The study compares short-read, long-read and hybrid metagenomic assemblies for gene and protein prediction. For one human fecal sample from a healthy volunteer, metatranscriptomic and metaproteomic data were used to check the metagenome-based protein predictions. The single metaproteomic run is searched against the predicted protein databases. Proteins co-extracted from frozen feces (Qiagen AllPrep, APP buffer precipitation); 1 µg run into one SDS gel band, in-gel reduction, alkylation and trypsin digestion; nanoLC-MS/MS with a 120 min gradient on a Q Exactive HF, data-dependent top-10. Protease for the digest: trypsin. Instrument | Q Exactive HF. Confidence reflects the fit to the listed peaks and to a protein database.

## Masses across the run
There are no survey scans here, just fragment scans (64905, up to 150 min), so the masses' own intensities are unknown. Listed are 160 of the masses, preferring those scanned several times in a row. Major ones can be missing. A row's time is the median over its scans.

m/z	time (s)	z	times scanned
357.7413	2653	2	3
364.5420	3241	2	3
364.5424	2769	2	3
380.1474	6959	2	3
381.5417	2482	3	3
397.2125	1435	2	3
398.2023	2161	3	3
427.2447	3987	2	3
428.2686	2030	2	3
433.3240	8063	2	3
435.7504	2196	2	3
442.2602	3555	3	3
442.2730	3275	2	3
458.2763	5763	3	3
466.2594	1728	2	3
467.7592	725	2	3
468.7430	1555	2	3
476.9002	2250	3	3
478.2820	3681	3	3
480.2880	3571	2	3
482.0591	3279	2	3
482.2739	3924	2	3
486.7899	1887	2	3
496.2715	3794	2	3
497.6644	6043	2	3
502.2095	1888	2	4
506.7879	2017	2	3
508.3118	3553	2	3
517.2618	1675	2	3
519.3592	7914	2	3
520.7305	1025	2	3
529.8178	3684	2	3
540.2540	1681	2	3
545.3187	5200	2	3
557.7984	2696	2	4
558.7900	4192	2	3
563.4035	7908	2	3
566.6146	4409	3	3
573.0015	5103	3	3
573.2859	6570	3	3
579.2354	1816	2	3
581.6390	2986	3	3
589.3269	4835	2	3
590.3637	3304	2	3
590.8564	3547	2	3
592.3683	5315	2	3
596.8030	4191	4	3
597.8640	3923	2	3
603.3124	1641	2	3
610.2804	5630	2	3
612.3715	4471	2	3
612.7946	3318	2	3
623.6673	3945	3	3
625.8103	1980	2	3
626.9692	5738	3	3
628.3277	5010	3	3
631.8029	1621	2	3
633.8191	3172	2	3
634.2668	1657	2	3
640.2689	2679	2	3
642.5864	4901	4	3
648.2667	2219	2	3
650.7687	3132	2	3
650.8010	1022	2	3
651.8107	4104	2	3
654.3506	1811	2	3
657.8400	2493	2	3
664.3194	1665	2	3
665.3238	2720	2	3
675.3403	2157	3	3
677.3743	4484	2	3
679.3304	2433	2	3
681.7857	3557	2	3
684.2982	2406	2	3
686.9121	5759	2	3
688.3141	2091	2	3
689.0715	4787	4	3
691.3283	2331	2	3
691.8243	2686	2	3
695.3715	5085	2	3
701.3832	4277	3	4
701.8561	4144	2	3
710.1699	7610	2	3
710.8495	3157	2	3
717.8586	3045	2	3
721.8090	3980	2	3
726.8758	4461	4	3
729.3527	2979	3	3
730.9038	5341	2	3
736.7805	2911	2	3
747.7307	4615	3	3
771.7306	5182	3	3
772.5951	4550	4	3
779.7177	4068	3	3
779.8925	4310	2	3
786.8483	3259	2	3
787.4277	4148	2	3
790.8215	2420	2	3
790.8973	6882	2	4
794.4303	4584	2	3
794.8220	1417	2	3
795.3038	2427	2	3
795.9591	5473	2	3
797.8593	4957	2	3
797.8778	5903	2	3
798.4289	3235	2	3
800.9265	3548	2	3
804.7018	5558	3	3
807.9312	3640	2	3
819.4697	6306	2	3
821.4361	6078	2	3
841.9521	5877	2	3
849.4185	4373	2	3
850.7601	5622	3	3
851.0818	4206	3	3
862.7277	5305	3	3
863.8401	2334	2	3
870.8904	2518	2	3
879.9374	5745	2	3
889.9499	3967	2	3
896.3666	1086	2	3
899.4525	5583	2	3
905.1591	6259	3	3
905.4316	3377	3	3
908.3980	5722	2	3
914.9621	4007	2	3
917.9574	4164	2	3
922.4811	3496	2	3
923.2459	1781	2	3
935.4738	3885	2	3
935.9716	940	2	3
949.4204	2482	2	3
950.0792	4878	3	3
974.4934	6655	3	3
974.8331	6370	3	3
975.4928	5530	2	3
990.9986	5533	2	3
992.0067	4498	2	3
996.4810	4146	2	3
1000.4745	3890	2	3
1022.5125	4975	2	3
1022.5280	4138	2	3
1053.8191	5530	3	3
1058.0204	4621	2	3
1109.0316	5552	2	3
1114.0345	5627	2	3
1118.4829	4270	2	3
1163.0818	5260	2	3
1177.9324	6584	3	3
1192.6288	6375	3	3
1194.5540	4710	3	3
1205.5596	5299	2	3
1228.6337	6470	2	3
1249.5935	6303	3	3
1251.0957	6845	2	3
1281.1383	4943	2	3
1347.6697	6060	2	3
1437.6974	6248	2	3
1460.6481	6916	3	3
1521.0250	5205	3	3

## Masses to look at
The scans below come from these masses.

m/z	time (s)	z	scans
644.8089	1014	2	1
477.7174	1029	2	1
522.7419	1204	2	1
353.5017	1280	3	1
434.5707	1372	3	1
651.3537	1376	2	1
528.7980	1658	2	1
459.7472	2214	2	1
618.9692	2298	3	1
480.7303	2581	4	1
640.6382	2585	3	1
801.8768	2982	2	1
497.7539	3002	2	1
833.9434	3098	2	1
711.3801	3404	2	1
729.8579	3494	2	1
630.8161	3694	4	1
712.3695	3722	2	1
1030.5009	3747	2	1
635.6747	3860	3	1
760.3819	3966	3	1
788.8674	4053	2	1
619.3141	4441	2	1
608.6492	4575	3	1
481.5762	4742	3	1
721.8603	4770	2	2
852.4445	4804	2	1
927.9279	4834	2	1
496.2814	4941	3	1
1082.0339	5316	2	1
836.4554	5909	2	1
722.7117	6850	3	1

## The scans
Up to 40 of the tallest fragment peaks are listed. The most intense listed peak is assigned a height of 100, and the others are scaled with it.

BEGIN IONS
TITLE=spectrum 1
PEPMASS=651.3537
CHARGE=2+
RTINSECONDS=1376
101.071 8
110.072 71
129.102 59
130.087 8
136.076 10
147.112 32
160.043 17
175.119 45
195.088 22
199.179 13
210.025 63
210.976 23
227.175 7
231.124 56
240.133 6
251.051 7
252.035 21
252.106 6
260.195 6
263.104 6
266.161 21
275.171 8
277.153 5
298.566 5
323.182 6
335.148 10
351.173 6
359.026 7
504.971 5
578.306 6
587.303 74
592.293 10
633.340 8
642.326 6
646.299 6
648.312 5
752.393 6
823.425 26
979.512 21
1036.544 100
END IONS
Proposed peptide: KHGGVAETFTVR (0.99)
Annotated peaks: 175.119 -> y1, 752.393 -> y6, 823.425 -> y7, 979.512 -> y9, 1036.544 -> y10, 587.303 -> y11++, 266.161 -> b2, 323.182 -> b3, 195.088 -> int. HG, 252.106 -> int. HGG, 110.072 -> immonium H

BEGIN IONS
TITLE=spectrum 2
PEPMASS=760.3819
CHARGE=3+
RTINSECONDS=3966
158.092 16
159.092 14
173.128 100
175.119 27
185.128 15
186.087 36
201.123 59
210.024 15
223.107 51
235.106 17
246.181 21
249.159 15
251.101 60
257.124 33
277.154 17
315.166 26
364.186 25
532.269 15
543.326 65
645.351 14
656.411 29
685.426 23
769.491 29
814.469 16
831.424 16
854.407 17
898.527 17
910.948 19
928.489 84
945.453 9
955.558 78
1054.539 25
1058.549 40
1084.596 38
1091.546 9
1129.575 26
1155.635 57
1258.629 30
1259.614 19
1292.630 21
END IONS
Proposed peptide: TVNAALSNTFGFGGHNAC[Carbamidomethyl]VIVK picked at isotope +2 (0.40); or TVN[Deamidated]AALSNTFGFGGHNAC[Carbamidomethyl]VIVK picked at isotope +1 (0.40); or TVNAALSN[Deamidated]TFGFGGHNAC[Carbamidomethyl]VIVK picked at isotope +1 (0.05)
Annotated peaks, assuming the first: 246.181 -> y2, 1054.539 -> y10, 1258.629 -> y12, 854.407 -> y16++, 910.948 -> y17++, 201.123 -> b2, 315.166 -> b3, 173.128 -> a2, 257.124 -> int. NAA

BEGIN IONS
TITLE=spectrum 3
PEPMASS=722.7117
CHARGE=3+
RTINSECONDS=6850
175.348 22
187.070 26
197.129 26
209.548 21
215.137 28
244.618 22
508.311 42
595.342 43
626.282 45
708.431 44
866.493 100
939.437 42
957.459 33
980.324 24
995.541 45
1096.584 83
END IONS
Proposed peptide: QEGDLTLAEITESAISFLTK (0.90)
Annotated peaks: 508.311 -> y4, 595.342 -> y5, 708.431 -> y6, 866.493 -> y8, 995.541 -> y9, 1096.584 -> y10, 957.459 -> b9, 626.282 -> b6-H2O, 939.437 -> b9-H2O, 187.070 -> int. EG, 197.129 -> int. LT-H2O, 215.137 -> int. LT

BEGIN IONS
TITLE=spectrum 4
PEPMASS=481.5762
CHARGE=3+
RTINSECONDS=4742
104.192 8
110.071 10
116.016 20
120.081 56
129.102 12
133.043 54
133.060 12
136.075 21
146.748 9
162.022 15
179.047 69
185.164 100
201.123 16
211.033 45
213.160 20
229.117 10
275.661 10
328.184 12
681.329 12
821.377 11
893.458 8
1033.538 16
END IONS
Proposed peptide: VLDLIAHMASVNC[Carbamidomethyl] (0.90)
Annotated peaks: 179.047 -> y1, 213.160 -> b2, 328.184 -> b3, 1033.538 -> b10-H2O, 185.164 -> a2, 201.123 -> int. LD-CO, 229.117 -> int. LD, 110.071 -> immonium H, 133.043 -> immonium C(cam)

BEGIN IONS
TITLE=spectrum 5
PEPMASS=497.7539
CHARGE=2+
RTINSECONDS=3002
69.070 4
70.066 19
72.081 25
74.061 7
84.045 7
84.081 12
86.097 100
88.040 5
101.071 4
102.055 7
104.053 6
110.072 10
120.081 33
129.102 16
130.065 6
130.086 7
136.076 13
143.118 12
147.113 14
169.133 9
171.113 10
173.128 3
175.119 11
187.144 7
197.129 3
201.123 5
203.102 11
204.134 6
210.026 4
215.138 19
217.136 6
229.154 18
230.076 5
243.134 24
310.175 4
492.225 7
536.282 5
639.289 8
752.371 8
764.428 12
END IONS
Proposed peptide: IELFGC[Carbamidomethyl]AGK (0.99)
Annotated peaks: 147.113 -> y1, 204.134 -> y2, 492.225 -> y5, 639.289 -> y6, 752.371 -> y7, 243.134 -> b2, 129.102 -> y1-H2O, 130.086 -> y1-NH3, 215.138 -> a2, 84.045 -> immonium E-H2O, 84.081 -> immonium K-NH3, 86.097 -> immonium L/I, 102.055 -> immonium E, 120.081 -> immonium F

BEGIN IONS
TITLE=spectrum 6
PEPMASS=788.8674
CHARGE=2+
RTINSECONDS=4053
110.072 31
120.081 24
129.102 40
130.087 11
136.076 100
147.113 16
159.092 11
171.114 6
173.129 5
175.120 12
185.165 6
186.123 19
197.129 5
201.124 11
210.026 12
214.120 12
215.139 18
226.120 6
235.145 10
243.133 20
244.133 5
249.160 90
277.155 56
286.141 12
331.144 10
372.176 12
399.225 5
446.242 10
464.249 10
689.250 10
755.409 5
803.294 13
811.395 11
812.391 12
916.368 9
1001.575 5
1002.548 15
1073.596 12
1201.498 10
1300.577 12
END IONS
Proposed peptide: IYVDAVINHMC[Carbamidomethyl]GNA (0.85)
Annotated peaks: 689.250 -> y6, 803.294 -> y7, 916.368 -> y8, 1201.498 -> y11, 1300.577 -> y12, 277.155 -> b2, 249.160 -> a2, 171.114 -> int. AV, 286.141 -> int. VDA, 399.225 -> int. DAVI, 110.072 -> immonium H, 136.076 -> immonium Y

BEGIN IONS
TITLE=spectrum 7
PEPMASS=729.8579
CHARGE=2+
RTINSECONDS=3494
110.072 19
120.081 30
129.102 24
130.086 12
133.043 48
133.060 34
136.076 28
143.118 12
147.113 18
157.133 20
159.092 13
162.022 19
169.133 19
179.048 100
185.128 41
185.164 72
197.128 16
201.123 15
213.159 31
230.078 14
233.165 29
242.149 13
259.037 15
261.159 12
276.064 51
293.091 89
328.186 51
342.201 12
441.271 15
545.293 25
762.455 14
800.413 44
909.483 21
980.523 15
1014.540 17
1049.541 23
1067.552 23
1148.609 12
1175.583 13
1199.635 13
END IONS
Against scan 4, this peptide measures about 15.99 Da heavier. Recurring here: scan 4's b2, b3 and y1.
Proposed peptide: VLDLIAHM[Oxidation]ASVNC[Carbamidomethyl] (0.99)
Annotated peaks: 179.048 -> y1, 293.091 -> y2, 213.159 -> b2, 328.186 -> b3, 441.271 -> b4, 762.455 -> b7, 909.483 -> b8, 980.523 -> b9, 1067.552 -> b10, 276.064 -> y2-NH3, 1049.541 -> b10-H2O, 1148.609 -> b11-H2O, 185.164 -> a2, 157.133 -> int. IA-CO, 185.128 -> int. IA, 342.201 -> int. LDL, 110.072 -> immonium H, 133.043 -> immonium C(cam)

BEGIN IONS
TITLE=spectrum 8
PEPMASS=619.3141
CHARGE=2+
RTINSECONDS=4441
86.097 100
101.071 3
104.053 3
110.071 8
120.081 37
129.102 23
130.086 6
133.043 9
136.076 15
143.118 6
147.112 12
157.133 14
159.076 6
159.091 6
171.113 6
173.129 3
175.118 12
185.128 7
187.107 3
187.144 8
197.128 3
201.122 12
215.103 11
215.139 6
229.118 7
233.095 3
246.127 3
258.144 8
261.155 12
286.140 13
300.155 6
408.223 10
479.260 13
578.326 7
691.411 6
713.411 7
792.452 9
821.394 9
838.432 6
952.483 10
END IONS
Proposed peptide: N[Deamidated]GLC[Carbamidomethyl]TIVAFNK (0.95)
Annotated peaks: 147.112 -> y1, 261.155 -> y2, 408.223 -> y3, 479.260 -> y4, 578.326 -> y5, 691.411 -> y6, 792.452 -> y7, 952.483 -> y8, 286.140 -> b3, 129.102 -> y1-H2O, 130.086 -> y1-NH3, 258.144 -> a3, 143.118 -> int. GL-CO, 171.113 -> int. GL, 187.144 -> int. TI-CO, 197.128 -> int. TI-H2O, 215.139 -> int. TI, 86.097 -> immonium L/I, 120.081 -> immonium F, 133.043 -> immonium C(cam)

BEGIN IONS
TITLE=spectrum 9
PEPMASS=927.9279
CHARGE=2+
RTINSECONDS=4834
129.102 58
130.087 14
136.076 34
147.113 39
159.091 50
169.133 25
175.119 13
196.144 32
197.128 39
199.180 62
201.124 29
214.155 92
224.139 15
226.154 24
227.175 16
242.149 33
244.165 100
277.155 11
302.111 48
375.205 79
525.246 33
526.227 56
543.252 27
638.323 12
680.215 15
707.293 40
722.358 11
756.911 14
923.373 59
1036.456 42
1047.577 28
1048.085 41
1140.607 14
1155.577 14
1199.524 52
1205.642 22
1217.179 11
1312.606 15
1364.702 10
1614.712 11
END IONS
Proposed peptide: QIWDLYITDSTC[Carbamidomethyl]DPK (0.90)
Annotated peaks: 147.113 -> y1, 244.165 -> y2, 707.293 -> y6, 923.373 -> y8, 1036.456 -> y9, 1199.524 -> y10, 1312.606 -> y11, 242.149 -> b2, 543.252 -> b4, 129.102 -> y1-H2O, 130.087 -> y1-NH3, 226.154 -> y2-H2O, 224.139 -> b2-H2O, 525.246 -> b4-H2O, 526.227 -> b4-NH3, 638.323 -> b5-H2O, 214.155 -> a2, 277.155 -> int. LY, 302.111 -> int. WD, 136.076 -> immonium Y, 159.091 -> immonium W

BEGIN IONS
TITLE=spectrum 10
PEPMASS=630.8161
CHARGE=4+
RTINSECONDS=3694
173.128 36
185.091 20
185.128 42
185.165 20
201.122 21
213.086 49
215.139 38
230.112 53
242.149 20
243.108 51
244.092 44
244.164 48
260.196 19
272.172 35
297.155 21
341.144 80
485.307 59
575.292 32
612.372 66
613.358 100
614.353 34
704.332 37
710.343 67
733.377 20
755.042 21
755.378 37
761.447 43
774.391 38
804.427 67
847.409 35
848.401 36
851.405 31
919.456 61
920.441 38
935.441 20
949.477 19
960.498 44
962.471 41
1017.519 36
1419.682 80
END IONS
Proposed peptide: GAQ[Deamidated]PDQYIVKPTIEQFEHYQK (0.35); or GAQPDQ[Deamidated]YIVKPTIEQFEHYQK (0.30); or GAQPDQYIVKPTIEQFEHYQK picked at isotope +1 (0.25)
Annotated peaks, assuming the first: 575.292 -> y4, 704.332 -> y5, 851.405 -> y6, 1419.682 -> y11, 710.343 -> y11++, 774.391 -> y12++, 755.042 -> y18+++, 1017.519 -> y16-NH3++, 230.112 -> a3, 341.144 -> int. PDQ, 755.378 -> y18+++ isotope

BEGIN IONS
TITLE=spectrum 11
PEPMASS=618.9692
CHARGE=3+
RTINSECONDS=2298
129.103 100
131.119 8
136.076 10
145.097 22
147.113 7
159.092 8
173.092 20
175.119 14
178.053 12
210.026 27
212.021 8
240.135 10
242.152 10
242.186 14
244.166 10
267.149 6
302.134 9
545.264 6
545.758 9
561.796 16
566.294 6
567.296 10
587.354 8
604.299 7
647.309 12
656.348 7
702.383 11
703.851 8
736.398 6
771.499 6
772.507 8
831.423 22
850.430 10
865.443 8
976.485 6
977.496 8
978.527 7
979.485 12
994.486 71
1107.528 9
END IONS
Proposed peptide: TAEFLWQEGHTAHATR (0.99)
Annotated peaks: 175.119 -> y1, 656.348 -> y6, 850.430 -> y8, 1107.528 -> y10, 647.309 -> y11++, 703.851 -> y12++, 173.092 -> b2, 302.134 -> b3, 545.264 -> y10-H2O++, 545.758 -> y10-NH3++, 145.097 -> a2, 159.092 -> immonium W

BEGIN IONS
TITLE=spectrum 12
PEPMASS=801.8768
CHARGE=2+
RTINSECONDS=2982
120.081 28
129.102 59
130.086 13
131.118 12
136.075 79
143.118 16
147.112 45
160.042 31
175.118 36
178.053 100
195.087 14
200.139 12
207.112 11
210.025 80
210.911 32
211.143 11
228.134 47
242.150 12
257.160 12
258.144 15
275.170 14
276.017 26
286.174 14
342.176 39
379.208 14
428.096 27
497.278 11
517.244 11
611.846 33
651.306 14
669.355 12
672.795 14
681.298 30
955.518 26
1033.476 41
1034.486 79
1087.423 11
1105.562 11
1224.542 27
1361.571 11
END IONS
Proposed peptide: IQHGSGWWFNDQK (0.90)
Annotated peaks: 147.112 -> y1, 275.170 -> y2, 651.306 -> y5, 1224.542 -> y10, 681.298 -> y11++, 242.150 -> b2, 379.208 -> b3, 129.102 -> y1-H2O, 130.086 -> y1-NH3, 257.160 -> y2-H2O, 258.144 -> y2-NH3, 672.795 -> y11-NH3++, 120.081 -> immonium F

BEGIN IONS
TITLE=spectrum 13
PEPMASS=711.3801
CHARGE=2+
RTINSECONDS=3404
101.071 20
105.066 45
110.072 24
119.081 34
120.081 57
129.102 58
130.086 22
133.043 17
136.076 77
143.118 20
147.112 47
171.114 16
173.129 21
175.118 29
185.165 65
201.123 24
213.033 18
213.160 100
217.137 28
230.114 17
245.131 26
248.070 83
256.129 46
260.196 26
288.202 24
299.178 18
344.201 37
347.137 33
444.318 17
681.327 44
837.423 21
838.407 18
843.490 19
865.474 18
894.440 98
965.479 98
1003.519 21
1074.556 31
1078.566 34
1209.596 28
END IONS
Proposed peptide: VIMLAGGVGYGTQR (0.99)
Annotated peaks: 175.118 -> y1, 681.327 -> y6, 837.423 -> y8, 894.440 -> y9, 965.479 -> y10, 1078.566 -> y11, 1209.596 -> y12, 213.160 -> b2, 344.201 -> b3, 185.165 -> a2, 217.137 -> int. IM-CO, 230.114 -> int. TQ, 245.131 -> int. IM, 101.071 -> immonium Q, 136.076 -> immonium Y

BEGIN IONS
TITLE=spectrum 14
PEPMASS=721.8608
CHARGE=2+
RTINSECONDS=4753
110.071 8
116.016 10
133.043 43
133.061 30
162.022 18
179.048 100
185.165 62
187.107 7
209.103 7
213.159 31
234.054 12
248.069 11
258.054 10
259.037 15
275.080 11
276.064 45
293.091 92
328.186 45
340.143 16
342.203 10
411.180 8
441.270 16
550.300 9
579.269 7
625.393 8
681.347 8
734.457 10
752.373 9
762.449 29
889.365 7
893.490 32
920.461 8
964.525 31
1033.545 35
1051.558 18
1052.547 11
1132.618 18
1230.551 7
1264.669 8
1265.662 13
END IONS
The same neutral mass as scan 4, in a different charge state and at about the same time. Shared peaks include scan 4's b2, b3 and y1.
Proposed peptide: VLDLIAHMASVNC[Carbamidomethyl] (0.99)
Annotated peaks: 179.048 -> y1, 293.091 -> y2, 889.365 -> y8, 1230.551 -> y11, 213.159 -> b2, 328.186 -> b3, 441.270 -> b4, 625.393 -> b6, 762.449 -> b7, 893.490 -> b8, 964.525 -> b9, 1051.558 -> b10, 1264.669 -> b12, 275.080 -> y2-H2O, 276.064 -> y2-NH3, 1033.545 -> b10-H2O, 1132.618 -> b11-H2O, 185.165 -> a2, 734.457 -> a7, 187.107 -> int. SV, 209.103 -> int. AH, 340.143 -> int. AHM, 342.203 -> int. LDL, 411.180 -> int. AHMA, 110.071 -> immonium H, 133.043 -> immonium C(cam)

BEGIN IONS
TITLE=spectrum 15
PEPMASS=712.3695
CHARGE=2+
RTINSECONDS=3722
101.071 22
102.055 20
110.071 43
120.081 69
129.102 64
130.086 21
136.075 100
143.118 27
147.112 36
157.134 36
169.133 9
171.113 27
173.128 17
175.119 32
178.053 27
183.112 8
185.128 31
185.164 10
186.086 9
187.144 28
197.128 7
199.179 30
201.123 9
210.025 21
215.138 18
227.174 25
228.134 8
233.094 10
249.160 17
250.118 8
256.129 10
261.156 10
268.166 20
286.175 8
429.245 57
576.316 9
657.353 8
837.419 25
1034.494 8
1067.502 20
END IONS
Proposed peptide: ALTATEFNFPGQK (0.90)
Annotated peaks: 147.112 -> y1, 429.245 -> y4, 576.316 -> y5, 837.419 -> y7, 1067.502 -> y9, 185.128 -> b2, 286.175 -> b3, 129.102 -> y1-H2O, 130.086 -> y1-NH3, 268.166 -> b3-H2O, 157.134 -> a2, 101.071 -> immonium Q, 102.055 -> immonium E, 120.081 -> immonium F

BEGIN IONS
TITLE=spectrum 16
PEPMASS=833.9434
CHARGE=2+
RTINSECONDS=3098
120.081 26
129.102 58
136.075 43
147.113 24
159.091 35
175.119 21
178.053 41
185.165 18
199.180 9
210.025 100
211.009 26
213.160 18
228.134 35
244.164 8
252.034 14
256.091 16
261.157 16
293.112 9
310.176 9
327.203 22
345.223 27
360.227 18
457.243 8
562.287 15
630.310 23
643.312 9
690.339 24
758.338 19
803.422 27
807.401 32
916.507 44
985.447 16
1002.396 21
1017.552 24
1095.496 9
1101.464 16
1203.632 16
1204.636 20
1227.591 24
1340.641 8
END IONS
Proposed peptide: LVFIVDHNVPSDSPK (0.90)
Annotated peaks: 147.113 -> y1, 244.164 -> y2, 630.310 -> y6, 1095.496 -> y10, 213.160 -> b2, 360.227 -> b3, 129.102 -> y1-H2O, 1203.632 -> b11-H2O, 1204.636 -> b11-NH3, 185.165 -> a2, 120.081 -> immonium F

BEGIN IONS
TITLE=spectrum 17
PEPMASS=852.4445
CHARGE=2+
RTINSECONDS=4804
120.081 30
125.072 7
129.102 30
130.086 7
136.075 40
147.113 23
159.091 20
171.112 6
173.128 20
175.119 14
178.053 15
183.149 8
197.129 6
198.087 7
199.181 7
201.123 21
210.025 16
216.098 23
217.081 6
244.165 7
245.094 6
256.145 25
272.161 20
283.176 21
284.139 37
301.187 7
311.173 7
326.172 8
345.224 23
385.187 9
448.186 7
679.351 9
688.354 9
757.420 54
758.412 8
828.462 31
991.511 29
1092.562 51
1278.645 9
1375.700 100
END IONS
Proposed peptide: AGSIPWTYAPVTDLGR (0.99)
Annotated peaks: 175.119 -> y1, 345.224 -> y3, 757.420 -> y7, 828.462 -> y8, 991.511 -> y9, 1092.562 -> y10, 1278.645 -> y11, 1375.700 -> y12, 688.354 -> y12++, 216.098 -> b3, 679.351 -> y12-H2O++, 198.087 -> b3-H2O, 311.173 -> b4-H2O, 171.112 -> int. LG, 173.128 -> int. SI-CO, 197.129 -> int. PV, 201.123 -> int. SI, 217.081 -> int. TD, 256.145 -> int. PW-CO, 284.139 -> int. PW, 385.187 -> int. PWT, 136.075 -> immonium Y, 159.091 -> immonium W

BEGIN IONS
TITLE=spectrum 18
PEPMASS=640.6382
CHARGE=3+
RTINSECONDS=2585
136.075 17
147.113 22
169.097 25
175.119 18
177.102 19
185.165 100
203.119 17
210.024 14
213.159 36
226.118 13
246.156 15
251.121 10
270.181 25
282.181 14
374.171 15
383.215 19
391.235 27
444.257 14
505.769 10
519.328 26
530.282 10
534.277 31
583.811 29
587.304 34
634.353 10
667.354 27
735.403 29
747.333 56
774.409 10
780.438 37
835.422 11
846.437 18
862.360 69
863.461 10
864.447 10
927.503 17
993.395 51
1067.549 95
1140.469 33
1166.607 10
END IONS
Proposed peptide: AGQNKPAIFMDC[Carbamidomethyl]GFHAR (0.99)
Annotated peaks: 175.119 -> y1, 246.156 -> y2, 383.215 -> y3, 530.282 -> y4, 587.304 -> y5, 747.333 -> y6, 374.171 -> y6++, 862.360 -> y7, 993.395 -> y8, 1140.469 -> y9, 667.354 -> b7, 780.438 -> b8, 927.503 -> b9, 282.181 -> int. PAI

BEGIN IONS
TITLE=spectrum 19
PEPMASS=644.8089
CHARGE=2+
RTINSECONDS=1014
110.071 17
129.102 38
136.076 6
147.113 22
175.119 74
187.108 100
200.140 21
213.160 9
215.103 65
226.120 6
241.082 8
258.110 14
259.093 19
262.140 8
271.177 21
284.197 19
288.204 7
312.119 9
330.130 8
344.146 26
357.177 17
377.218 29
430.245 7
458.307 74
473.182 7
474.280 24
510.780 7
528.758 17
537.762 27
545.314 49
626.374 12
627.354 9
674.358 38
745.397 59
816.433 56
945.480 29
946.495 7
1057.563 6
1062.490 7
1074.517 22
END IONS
Proposed peptide: DVEEAAEAGNKR (0.99)
Annotated peaks: 175.119 -> y1, 474.280 -> y4, 545.314 -> y5, 674.358 -> y6, 745.397 -> y7, 816.433 -> y8, 945.480 -> y9, 1074.517 -> y10, 537.762 -> y10++, 215.103 -> b2, 344.146 -> b3, 473.182 -> b4, 528.758 -> y10-H2O++, 187.108 -> a2, 241.082 -> int. EE-H2O, 258.110 -> int. EAG, 259.093 -> int. EE, 312.119 -> int. EEA-H2O, 330.130 -> int. EEA

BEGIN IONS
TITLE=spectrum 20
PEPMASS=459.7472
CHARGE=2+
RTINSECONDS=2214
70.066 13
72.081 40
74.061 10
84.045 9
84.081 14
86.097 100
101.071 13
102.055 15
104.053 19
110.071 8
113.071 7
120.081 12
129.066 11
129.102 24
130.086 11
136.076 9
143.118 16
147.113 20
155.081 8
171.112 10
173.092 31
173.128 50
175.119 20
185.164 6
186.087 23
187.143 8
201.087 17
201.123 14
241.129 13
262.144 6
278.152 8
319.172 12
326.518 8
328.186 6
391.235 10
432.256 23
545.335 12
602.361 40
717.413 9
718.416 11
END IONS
Proposed peptide: AGGMGLISGR (0.99)
Annotated peaks: 175.119 -> y1, 319.172 -> y3, 432.256 -> y4, 545.335 -> y5, 602.361 -> y6, 129.066 -> b2, 186.087 -> b3, 101.071 -> a2, 86.097 -> immonium L/I, 104.053 -> immonium M

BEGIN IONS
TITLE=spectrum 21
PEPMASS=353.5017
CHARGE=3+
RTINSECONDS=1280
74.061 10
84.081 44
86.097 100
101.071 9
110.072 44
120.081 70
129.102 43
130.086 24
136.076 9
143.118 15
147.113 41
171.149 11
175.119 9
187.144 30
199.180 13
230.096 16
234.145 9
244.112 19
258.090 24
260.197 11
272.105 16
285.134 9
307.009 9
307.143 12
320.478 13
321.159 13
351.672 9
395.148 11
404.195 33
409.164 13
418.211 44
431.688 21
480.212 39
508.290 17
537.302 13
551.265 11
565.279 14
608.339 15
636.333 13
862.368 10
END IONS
Proposed peptide: VPC[Carbamidomethyl]HFPC[Propionamide]K (0.90)
Annotated peaks: 147.113 -> y1, 74.061 -> y1++, 321.159 -> y2, 418.211 -> y3, 565.279 -> y4, 351.672 -> y5++, 862.368 -> y6, 431.688 -> y6++, 480.212 -> y7++, 320.478 -> y7+++, 129.102 -> y1-H2O, 130.086 -> y1-NH3, 395.148 -> int. PC[Carbamidomethyl]H, 84.081 -> immonium K-NH3, 110.072 -> immonium H, 120.081 -> immonium F

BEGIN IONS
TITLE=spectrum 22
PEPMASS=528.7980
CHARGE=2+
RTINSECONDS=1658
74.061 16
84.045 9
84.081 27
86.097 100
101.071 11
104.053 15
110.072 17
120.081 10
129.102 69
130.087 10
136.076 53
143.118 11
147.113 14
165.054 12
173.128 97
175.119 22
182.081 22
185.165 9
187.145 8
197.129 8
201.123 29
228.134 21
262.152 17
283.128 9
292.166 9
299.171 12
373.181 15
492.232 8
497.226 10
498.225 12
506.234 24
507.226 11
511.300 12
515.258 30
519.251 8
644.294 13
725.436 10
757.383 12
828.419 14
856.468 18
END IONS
Proposed peptide: TVMTIHNLK (0.99)
Annotated peaks: 147.113 -> y1, 511.300 -> y4, 725.436 -> y6, 856.468 -> y7, 201.123 -> b2, 129.102 -> y1-H2O, 130.087 -> y1-NH3, 74.061 -> a1, 173.128 -> a2, 228.134 -> int. NL, 84.081 -> immonium K-NH3, 86.097 -> immonium L/I, 104.053 -> immonium M, 110.072 -> immonium H

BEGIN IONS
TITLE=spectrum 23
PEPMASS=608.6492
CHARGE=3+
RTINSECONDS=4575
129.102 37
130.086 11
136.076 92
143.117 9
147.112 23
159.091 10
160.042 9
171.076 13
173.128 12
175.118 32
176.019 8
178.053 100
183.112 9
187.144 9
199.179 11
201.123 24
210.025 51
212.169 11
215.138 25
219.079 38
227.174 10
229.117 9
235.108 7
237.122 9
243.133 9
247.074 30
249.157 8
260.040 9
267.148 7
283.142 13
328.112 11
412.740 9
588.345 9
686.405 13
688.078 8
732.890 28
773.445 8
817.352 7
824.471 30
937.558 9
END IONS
Proposed peptide: DMIPDDVTIHVLTQAR (0.90)
Annotated peaks: 175.118 -> y1, 588.345 -> y5, 824.471 -> y7, 412.740 -> y7++, 937.558 -> y8, 732.890 -> y13++, 247.074 -> b2, 219.079 -> a2, 328.112 -> int. PDD

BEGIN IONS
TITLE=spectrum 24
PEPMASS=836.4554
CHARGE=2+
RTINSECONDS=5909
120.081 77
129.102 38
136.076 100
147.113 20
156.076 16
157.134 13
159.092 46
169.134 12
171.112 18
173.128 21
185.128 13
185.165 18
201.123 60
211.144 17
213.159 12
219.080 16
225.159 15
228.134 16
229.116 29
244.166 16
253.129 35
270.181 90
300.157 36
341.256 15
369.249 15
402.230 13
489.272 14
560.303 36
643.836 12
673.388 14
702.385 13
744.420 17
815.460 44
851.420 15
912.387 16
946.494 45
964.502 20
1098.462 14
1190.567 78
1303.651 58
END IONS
Proposed peptide: LGVVLDEMAAIAGDAVK (0.99)
Annotated peaks: 147.113 -> y1, 489.272 -> y5, 560.303 -> y6, 673.388 -> y7, 744.420 -> y8, 815.460 -> y9, 946.494 -> y10, 1190.567 -> y12, 1303.651 -> y13, 171.112 -> b2, 270.181 -> b3, 369.249 -> b4, 129.102 -> y1-H2O, 341.256 -> a4

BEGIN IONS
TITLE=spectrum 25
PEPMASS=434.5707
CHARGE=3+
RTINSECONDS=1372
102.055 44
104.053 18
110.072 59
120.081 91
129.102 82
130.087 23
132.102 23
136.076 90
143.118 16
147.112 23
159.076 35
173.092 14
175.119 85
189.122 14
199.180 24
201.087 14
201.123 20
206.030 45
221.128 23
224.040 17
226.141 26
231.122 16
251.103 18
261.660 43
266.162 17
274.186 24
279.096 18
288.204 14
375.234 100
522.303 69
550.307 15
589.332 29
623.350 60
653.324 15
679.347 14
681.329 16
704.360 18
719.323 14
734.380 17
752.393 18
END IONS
The same neutral mass as scan 1, in a different charge state and at about the same time. Shared peaks include scan 1's b2, y1 and y6.
Proposed peptide: KHGGVAETFTVR (0.99)
Annotated peaks: 175.119 -> y1, 274.186 -> y2, 375.234 -> y3, 522.303 -> y4, 623.350 -> y5, 752.393 -> y6, 266.162 -> b2, 550.307 -> b6, 679.347 -> b7, 734.380 -> y6-H2O, 173.092 -> int. AE-CO, 201.087 -> int. AE, 201.123 -> int. TV, 102.055 -> immonium E, 110.072 -> immonium H, 120.081 -> immonium F

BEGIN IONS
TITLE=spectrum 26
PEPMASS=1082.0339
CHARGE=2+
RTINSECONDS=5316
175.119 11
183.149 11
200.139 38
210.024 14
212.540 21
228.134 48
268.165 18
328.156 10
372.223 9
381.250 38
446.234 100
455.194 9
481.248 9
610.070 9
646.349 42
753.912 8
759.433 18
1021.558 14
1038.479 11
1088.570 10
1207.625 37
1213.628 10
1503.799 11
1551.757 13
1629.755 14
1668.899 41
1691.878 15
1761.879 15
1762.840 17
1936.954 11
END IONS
Proposed peptide: NLSSPIDNDWYVITVPSSR (0.90)
Annotated peaks: 175.119 -> y1, 446.234 -> y4, 646.349 -> y6, 759.433 -> y7, 1021.558 -> y9, 1551.757 -> y13, 1761.879 -> y15, 228.134 -> b2, 200.139 -> a2

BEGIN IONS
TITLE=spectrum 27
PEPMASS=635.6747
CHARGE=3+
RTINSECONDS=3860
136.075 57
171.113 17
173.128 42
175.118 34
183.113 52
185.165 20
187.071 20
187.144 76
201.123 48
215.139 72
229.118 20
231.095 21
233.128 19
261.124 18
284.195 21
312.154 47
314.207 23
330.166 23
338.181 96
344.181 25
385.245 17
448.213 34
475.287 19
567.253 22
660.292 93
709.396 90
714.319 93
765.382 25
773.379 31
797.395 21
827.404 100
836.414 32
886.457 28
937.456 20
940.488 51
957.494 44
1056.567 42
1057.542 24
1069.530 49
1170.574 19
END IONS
Proposed peptide: IDGELQADAALVPHIGASK (0.60)
Annotated peaks: 475.287 -> y5, 709.396 -> y7, 229.118 -> b2, 201.123 -> a2

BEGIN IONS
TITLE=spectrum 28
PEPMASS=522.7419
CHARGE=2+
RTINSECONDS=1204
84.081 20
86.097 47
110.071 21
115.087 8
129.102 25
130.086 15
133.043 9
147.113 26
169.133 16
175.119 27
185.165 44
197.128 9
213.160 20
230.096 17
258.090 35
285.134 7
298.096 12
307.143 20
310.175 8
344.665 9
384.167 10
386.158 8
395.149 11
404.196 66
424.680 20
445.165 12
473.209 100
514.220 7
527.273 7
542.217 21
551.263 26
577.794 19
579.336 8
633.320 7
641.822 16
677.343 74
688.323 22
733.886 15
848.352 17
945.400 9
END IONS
Against scan 21, this peptide measures about 14.01 Da lighter. Recurring here: that scan's y1. Shifted by that mass, divided by the ion's charge: that scan's y2 to 307.143, y3 to 404.196, y4 to 551.263, y5++ to 344.665, y6 to 848.352.
Proposed peptide: VPC[Carbamidomethyl]HFPC[Carbamidomethyl]K (0.99)
Annotated peaks: 147.113 -> y1, 307.143 -> y2, 404.196 -> y3, 551.263 -> y4, 688.323 -> y5, 344.665 -> y5++, 848.352 -> y6, 424.680 -> y6++, 945.400 -> y7, 473.209 -> y7++, 197.128 -> b2, 129.102 -> y1-H2O, 130.086 -> y1-NH3, 169.133 -> a2, 230.096 -> int. PC[Carbamidomethyl]-CO, 258.090 -> int. PC[Carbamidomethyl], 285.134 -> int. HF, 298.096 -> int. C[Carbamidomethyl]H, 395.149 -> int. PC[Carbamidomethyl]H, 445.165 -> int. C[Carbamidomethyl]HF, 542.217 -> int. PC[Carbamidomethyl]HF, 84.081 -> immonium K-NH3, 110.071 -> immonium H, 133.043 -> immonium C(cam)

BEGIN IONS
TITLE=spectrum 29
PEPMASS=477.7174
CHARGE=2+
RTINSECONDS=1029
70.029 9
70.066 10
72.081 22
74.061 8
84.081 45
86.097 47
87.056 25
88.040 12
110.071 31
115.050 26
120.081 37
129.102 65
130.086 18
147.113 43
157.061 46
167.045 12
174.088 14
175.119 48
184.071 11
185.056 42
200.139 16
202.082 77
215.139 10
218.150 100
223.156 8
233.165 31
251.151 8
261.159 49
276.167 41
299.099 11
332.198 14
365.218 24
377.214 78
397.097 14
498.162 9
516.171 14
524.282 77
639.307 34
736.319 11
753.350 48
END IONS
Proposed peptide: SNNDFTTR (0.99)
Annotated peaks: 175.119 -> y1, 276.167 -> y2, 377.214 -> y3, 524.282 -> y4, 639.307 -> y5, 753.350 -> y6, 202.082 -> b2, 736.319 -> y6-NH3, 184.071 -> b2-H2O, 185.056 -> b2-NH3, 299.099 -> b3-NH3, 174.088 -> a2, 74.061 -> immonium T, 87.056 -> immonium N, 88.040 -> immonium D, 120.081 -> immonium F

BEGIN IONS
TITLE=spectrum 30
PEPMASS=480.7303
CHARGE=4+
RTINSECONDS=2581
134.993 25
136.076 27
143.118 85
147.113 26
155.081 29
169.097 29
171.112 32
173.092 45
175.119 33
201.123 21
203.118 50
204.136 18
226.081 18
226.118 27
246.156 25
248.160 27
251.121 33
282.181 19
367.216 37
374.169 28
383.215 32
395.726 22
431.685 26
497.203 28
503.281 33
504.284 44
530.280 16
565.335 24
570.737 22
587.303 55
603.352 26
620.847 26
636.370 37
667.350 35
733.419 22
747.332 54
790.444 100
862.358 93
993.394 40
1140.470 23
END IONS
The same neutral mass as scan 18, in a different charge state and at about the same time. Recurring here: that scan's y3, y4, y5, y6, y6++, y7, y8 and y9.
Proposed peptide: AGQNKPAIFMDC[Carbamidomethyl]GFHAR (0.99)
Annotated peaks: 175.119 -> y1, 246.156 -> y2, 383.215 -> y3, 530.280 -> y4, 587.303 -> y5, 747.332 -> y6, 374.169 -> y6++, 862.358 -> y7, 431.685 -> y7++, 993.394 -> y8, 497.203 -> y8++, 1140.470 -> y9, 570.737 -> y9++, 667.350 -> b7, 282.181 -> int. PAI

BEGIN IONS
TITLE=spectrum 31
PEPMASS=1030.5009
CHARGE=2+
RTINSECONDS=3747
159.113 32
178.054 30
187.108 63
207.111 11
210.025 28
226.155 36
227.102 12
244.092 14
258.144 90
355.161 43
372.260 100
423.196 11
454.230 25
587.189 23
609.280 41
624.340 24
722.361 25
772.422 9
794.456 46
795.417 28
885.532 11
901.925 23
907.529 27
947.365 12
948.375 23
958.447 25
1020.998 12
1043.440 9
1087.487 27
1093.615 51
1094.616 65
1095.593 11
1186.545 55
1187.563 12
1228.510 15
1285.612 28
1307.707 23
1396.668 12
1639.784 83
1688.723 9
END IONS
Proposed peptide: not identified

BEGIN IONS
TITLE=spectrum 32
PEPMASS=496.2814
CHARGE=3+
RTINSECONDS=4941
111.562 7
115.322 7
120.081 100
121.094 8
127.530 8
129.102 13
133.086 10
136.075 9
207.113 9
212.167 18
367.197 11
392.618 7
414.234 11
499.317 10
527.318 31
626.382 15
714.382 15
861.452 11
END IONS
Proposed peptide: KGDILVFSYIGFK (0.90)
Annotated peaks: 714.382 -> y6, 861.452 -> y7, 414.234 -> b4, 527.318 -> b5, 626.382 -> b6, 129.102 -> y1-H2O, 120.081 -> immonium F, 136.075 -> immonium Y

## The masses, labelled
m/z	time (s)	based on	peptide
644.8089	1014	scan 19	DVEEAAEAGNKR
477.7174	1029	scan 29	SNNDFTTR
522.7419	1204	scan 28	VPC[Carbamidomethyl]HFPC[Carbamidomethyl]K
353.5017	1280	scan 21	VPC[Carbamidomethyl]HFPC[Propionamide]K
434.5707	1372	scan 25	KHGGVAETFTVR
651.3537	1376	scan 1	KHGGVAETFTVR
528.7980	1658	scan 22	TVMTIHNLK
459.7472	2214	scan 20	AGGMGLISGR
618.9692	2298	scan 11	TAEFLWQEGHTAHATR
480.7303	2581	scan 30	AGQNKPAIFMDC[Carbamidomethyl]GFHAR
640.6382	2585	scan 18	AGQNKPAIFMDC[Carbamidomethyl]GFHAR
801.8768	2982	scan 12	IQHGSGWWFNDQK
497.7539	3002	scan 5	IELFGC[Carbamidomethyl]AGK
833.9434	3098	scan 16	LVFIVDHNVPSDSPK
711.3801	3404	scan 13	VIMLAGGVGYGTQR
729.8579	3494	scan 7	VLDLIAHM[Oxidation]ASVNC[Carbamidomethyl]
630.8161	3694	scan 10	GAQ[Deamidated]PDQYIVKPTIEQFEHYQK (uncertain)
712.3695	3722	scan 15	ALTATEFNFPGQK
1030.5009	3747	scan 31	unassigned
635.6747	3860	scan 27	IDGELQADAALVPHIGASK (uncertain)
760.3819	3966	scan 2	TVNAALSNTFGFGGHNAC[Carbamidomethyl]VIVK picked at isotope +2 (uncertain)
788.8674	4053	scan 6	IYVDAVINHMC[Carbamidomethyl]GNA
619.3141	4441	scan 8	N[Deamidated]GLC[Carbamidomethyl]TIVAFNK
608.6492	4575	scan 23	DMIPDDVTIHVLTQAR
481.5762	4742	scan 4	VLDLIAHMASVNC[Carbamidomethyl]
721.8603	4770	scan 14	VLDLIAHMASVNC[Carbamidomethyl]
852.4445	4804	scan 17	AGSIPWTYAPVTDLGR
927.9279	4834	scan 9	QIWDLYITDSTC[Carbamidomethyl]DPK
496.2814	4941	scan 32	KGDILVFSYIGFK
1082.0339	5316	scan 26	NLSSPIDNDWYVITVPSSR
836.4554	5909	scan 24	LGVVLDEMAAIAGDAVK
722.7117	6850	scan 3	QEGDLTLAEITESAISFLTK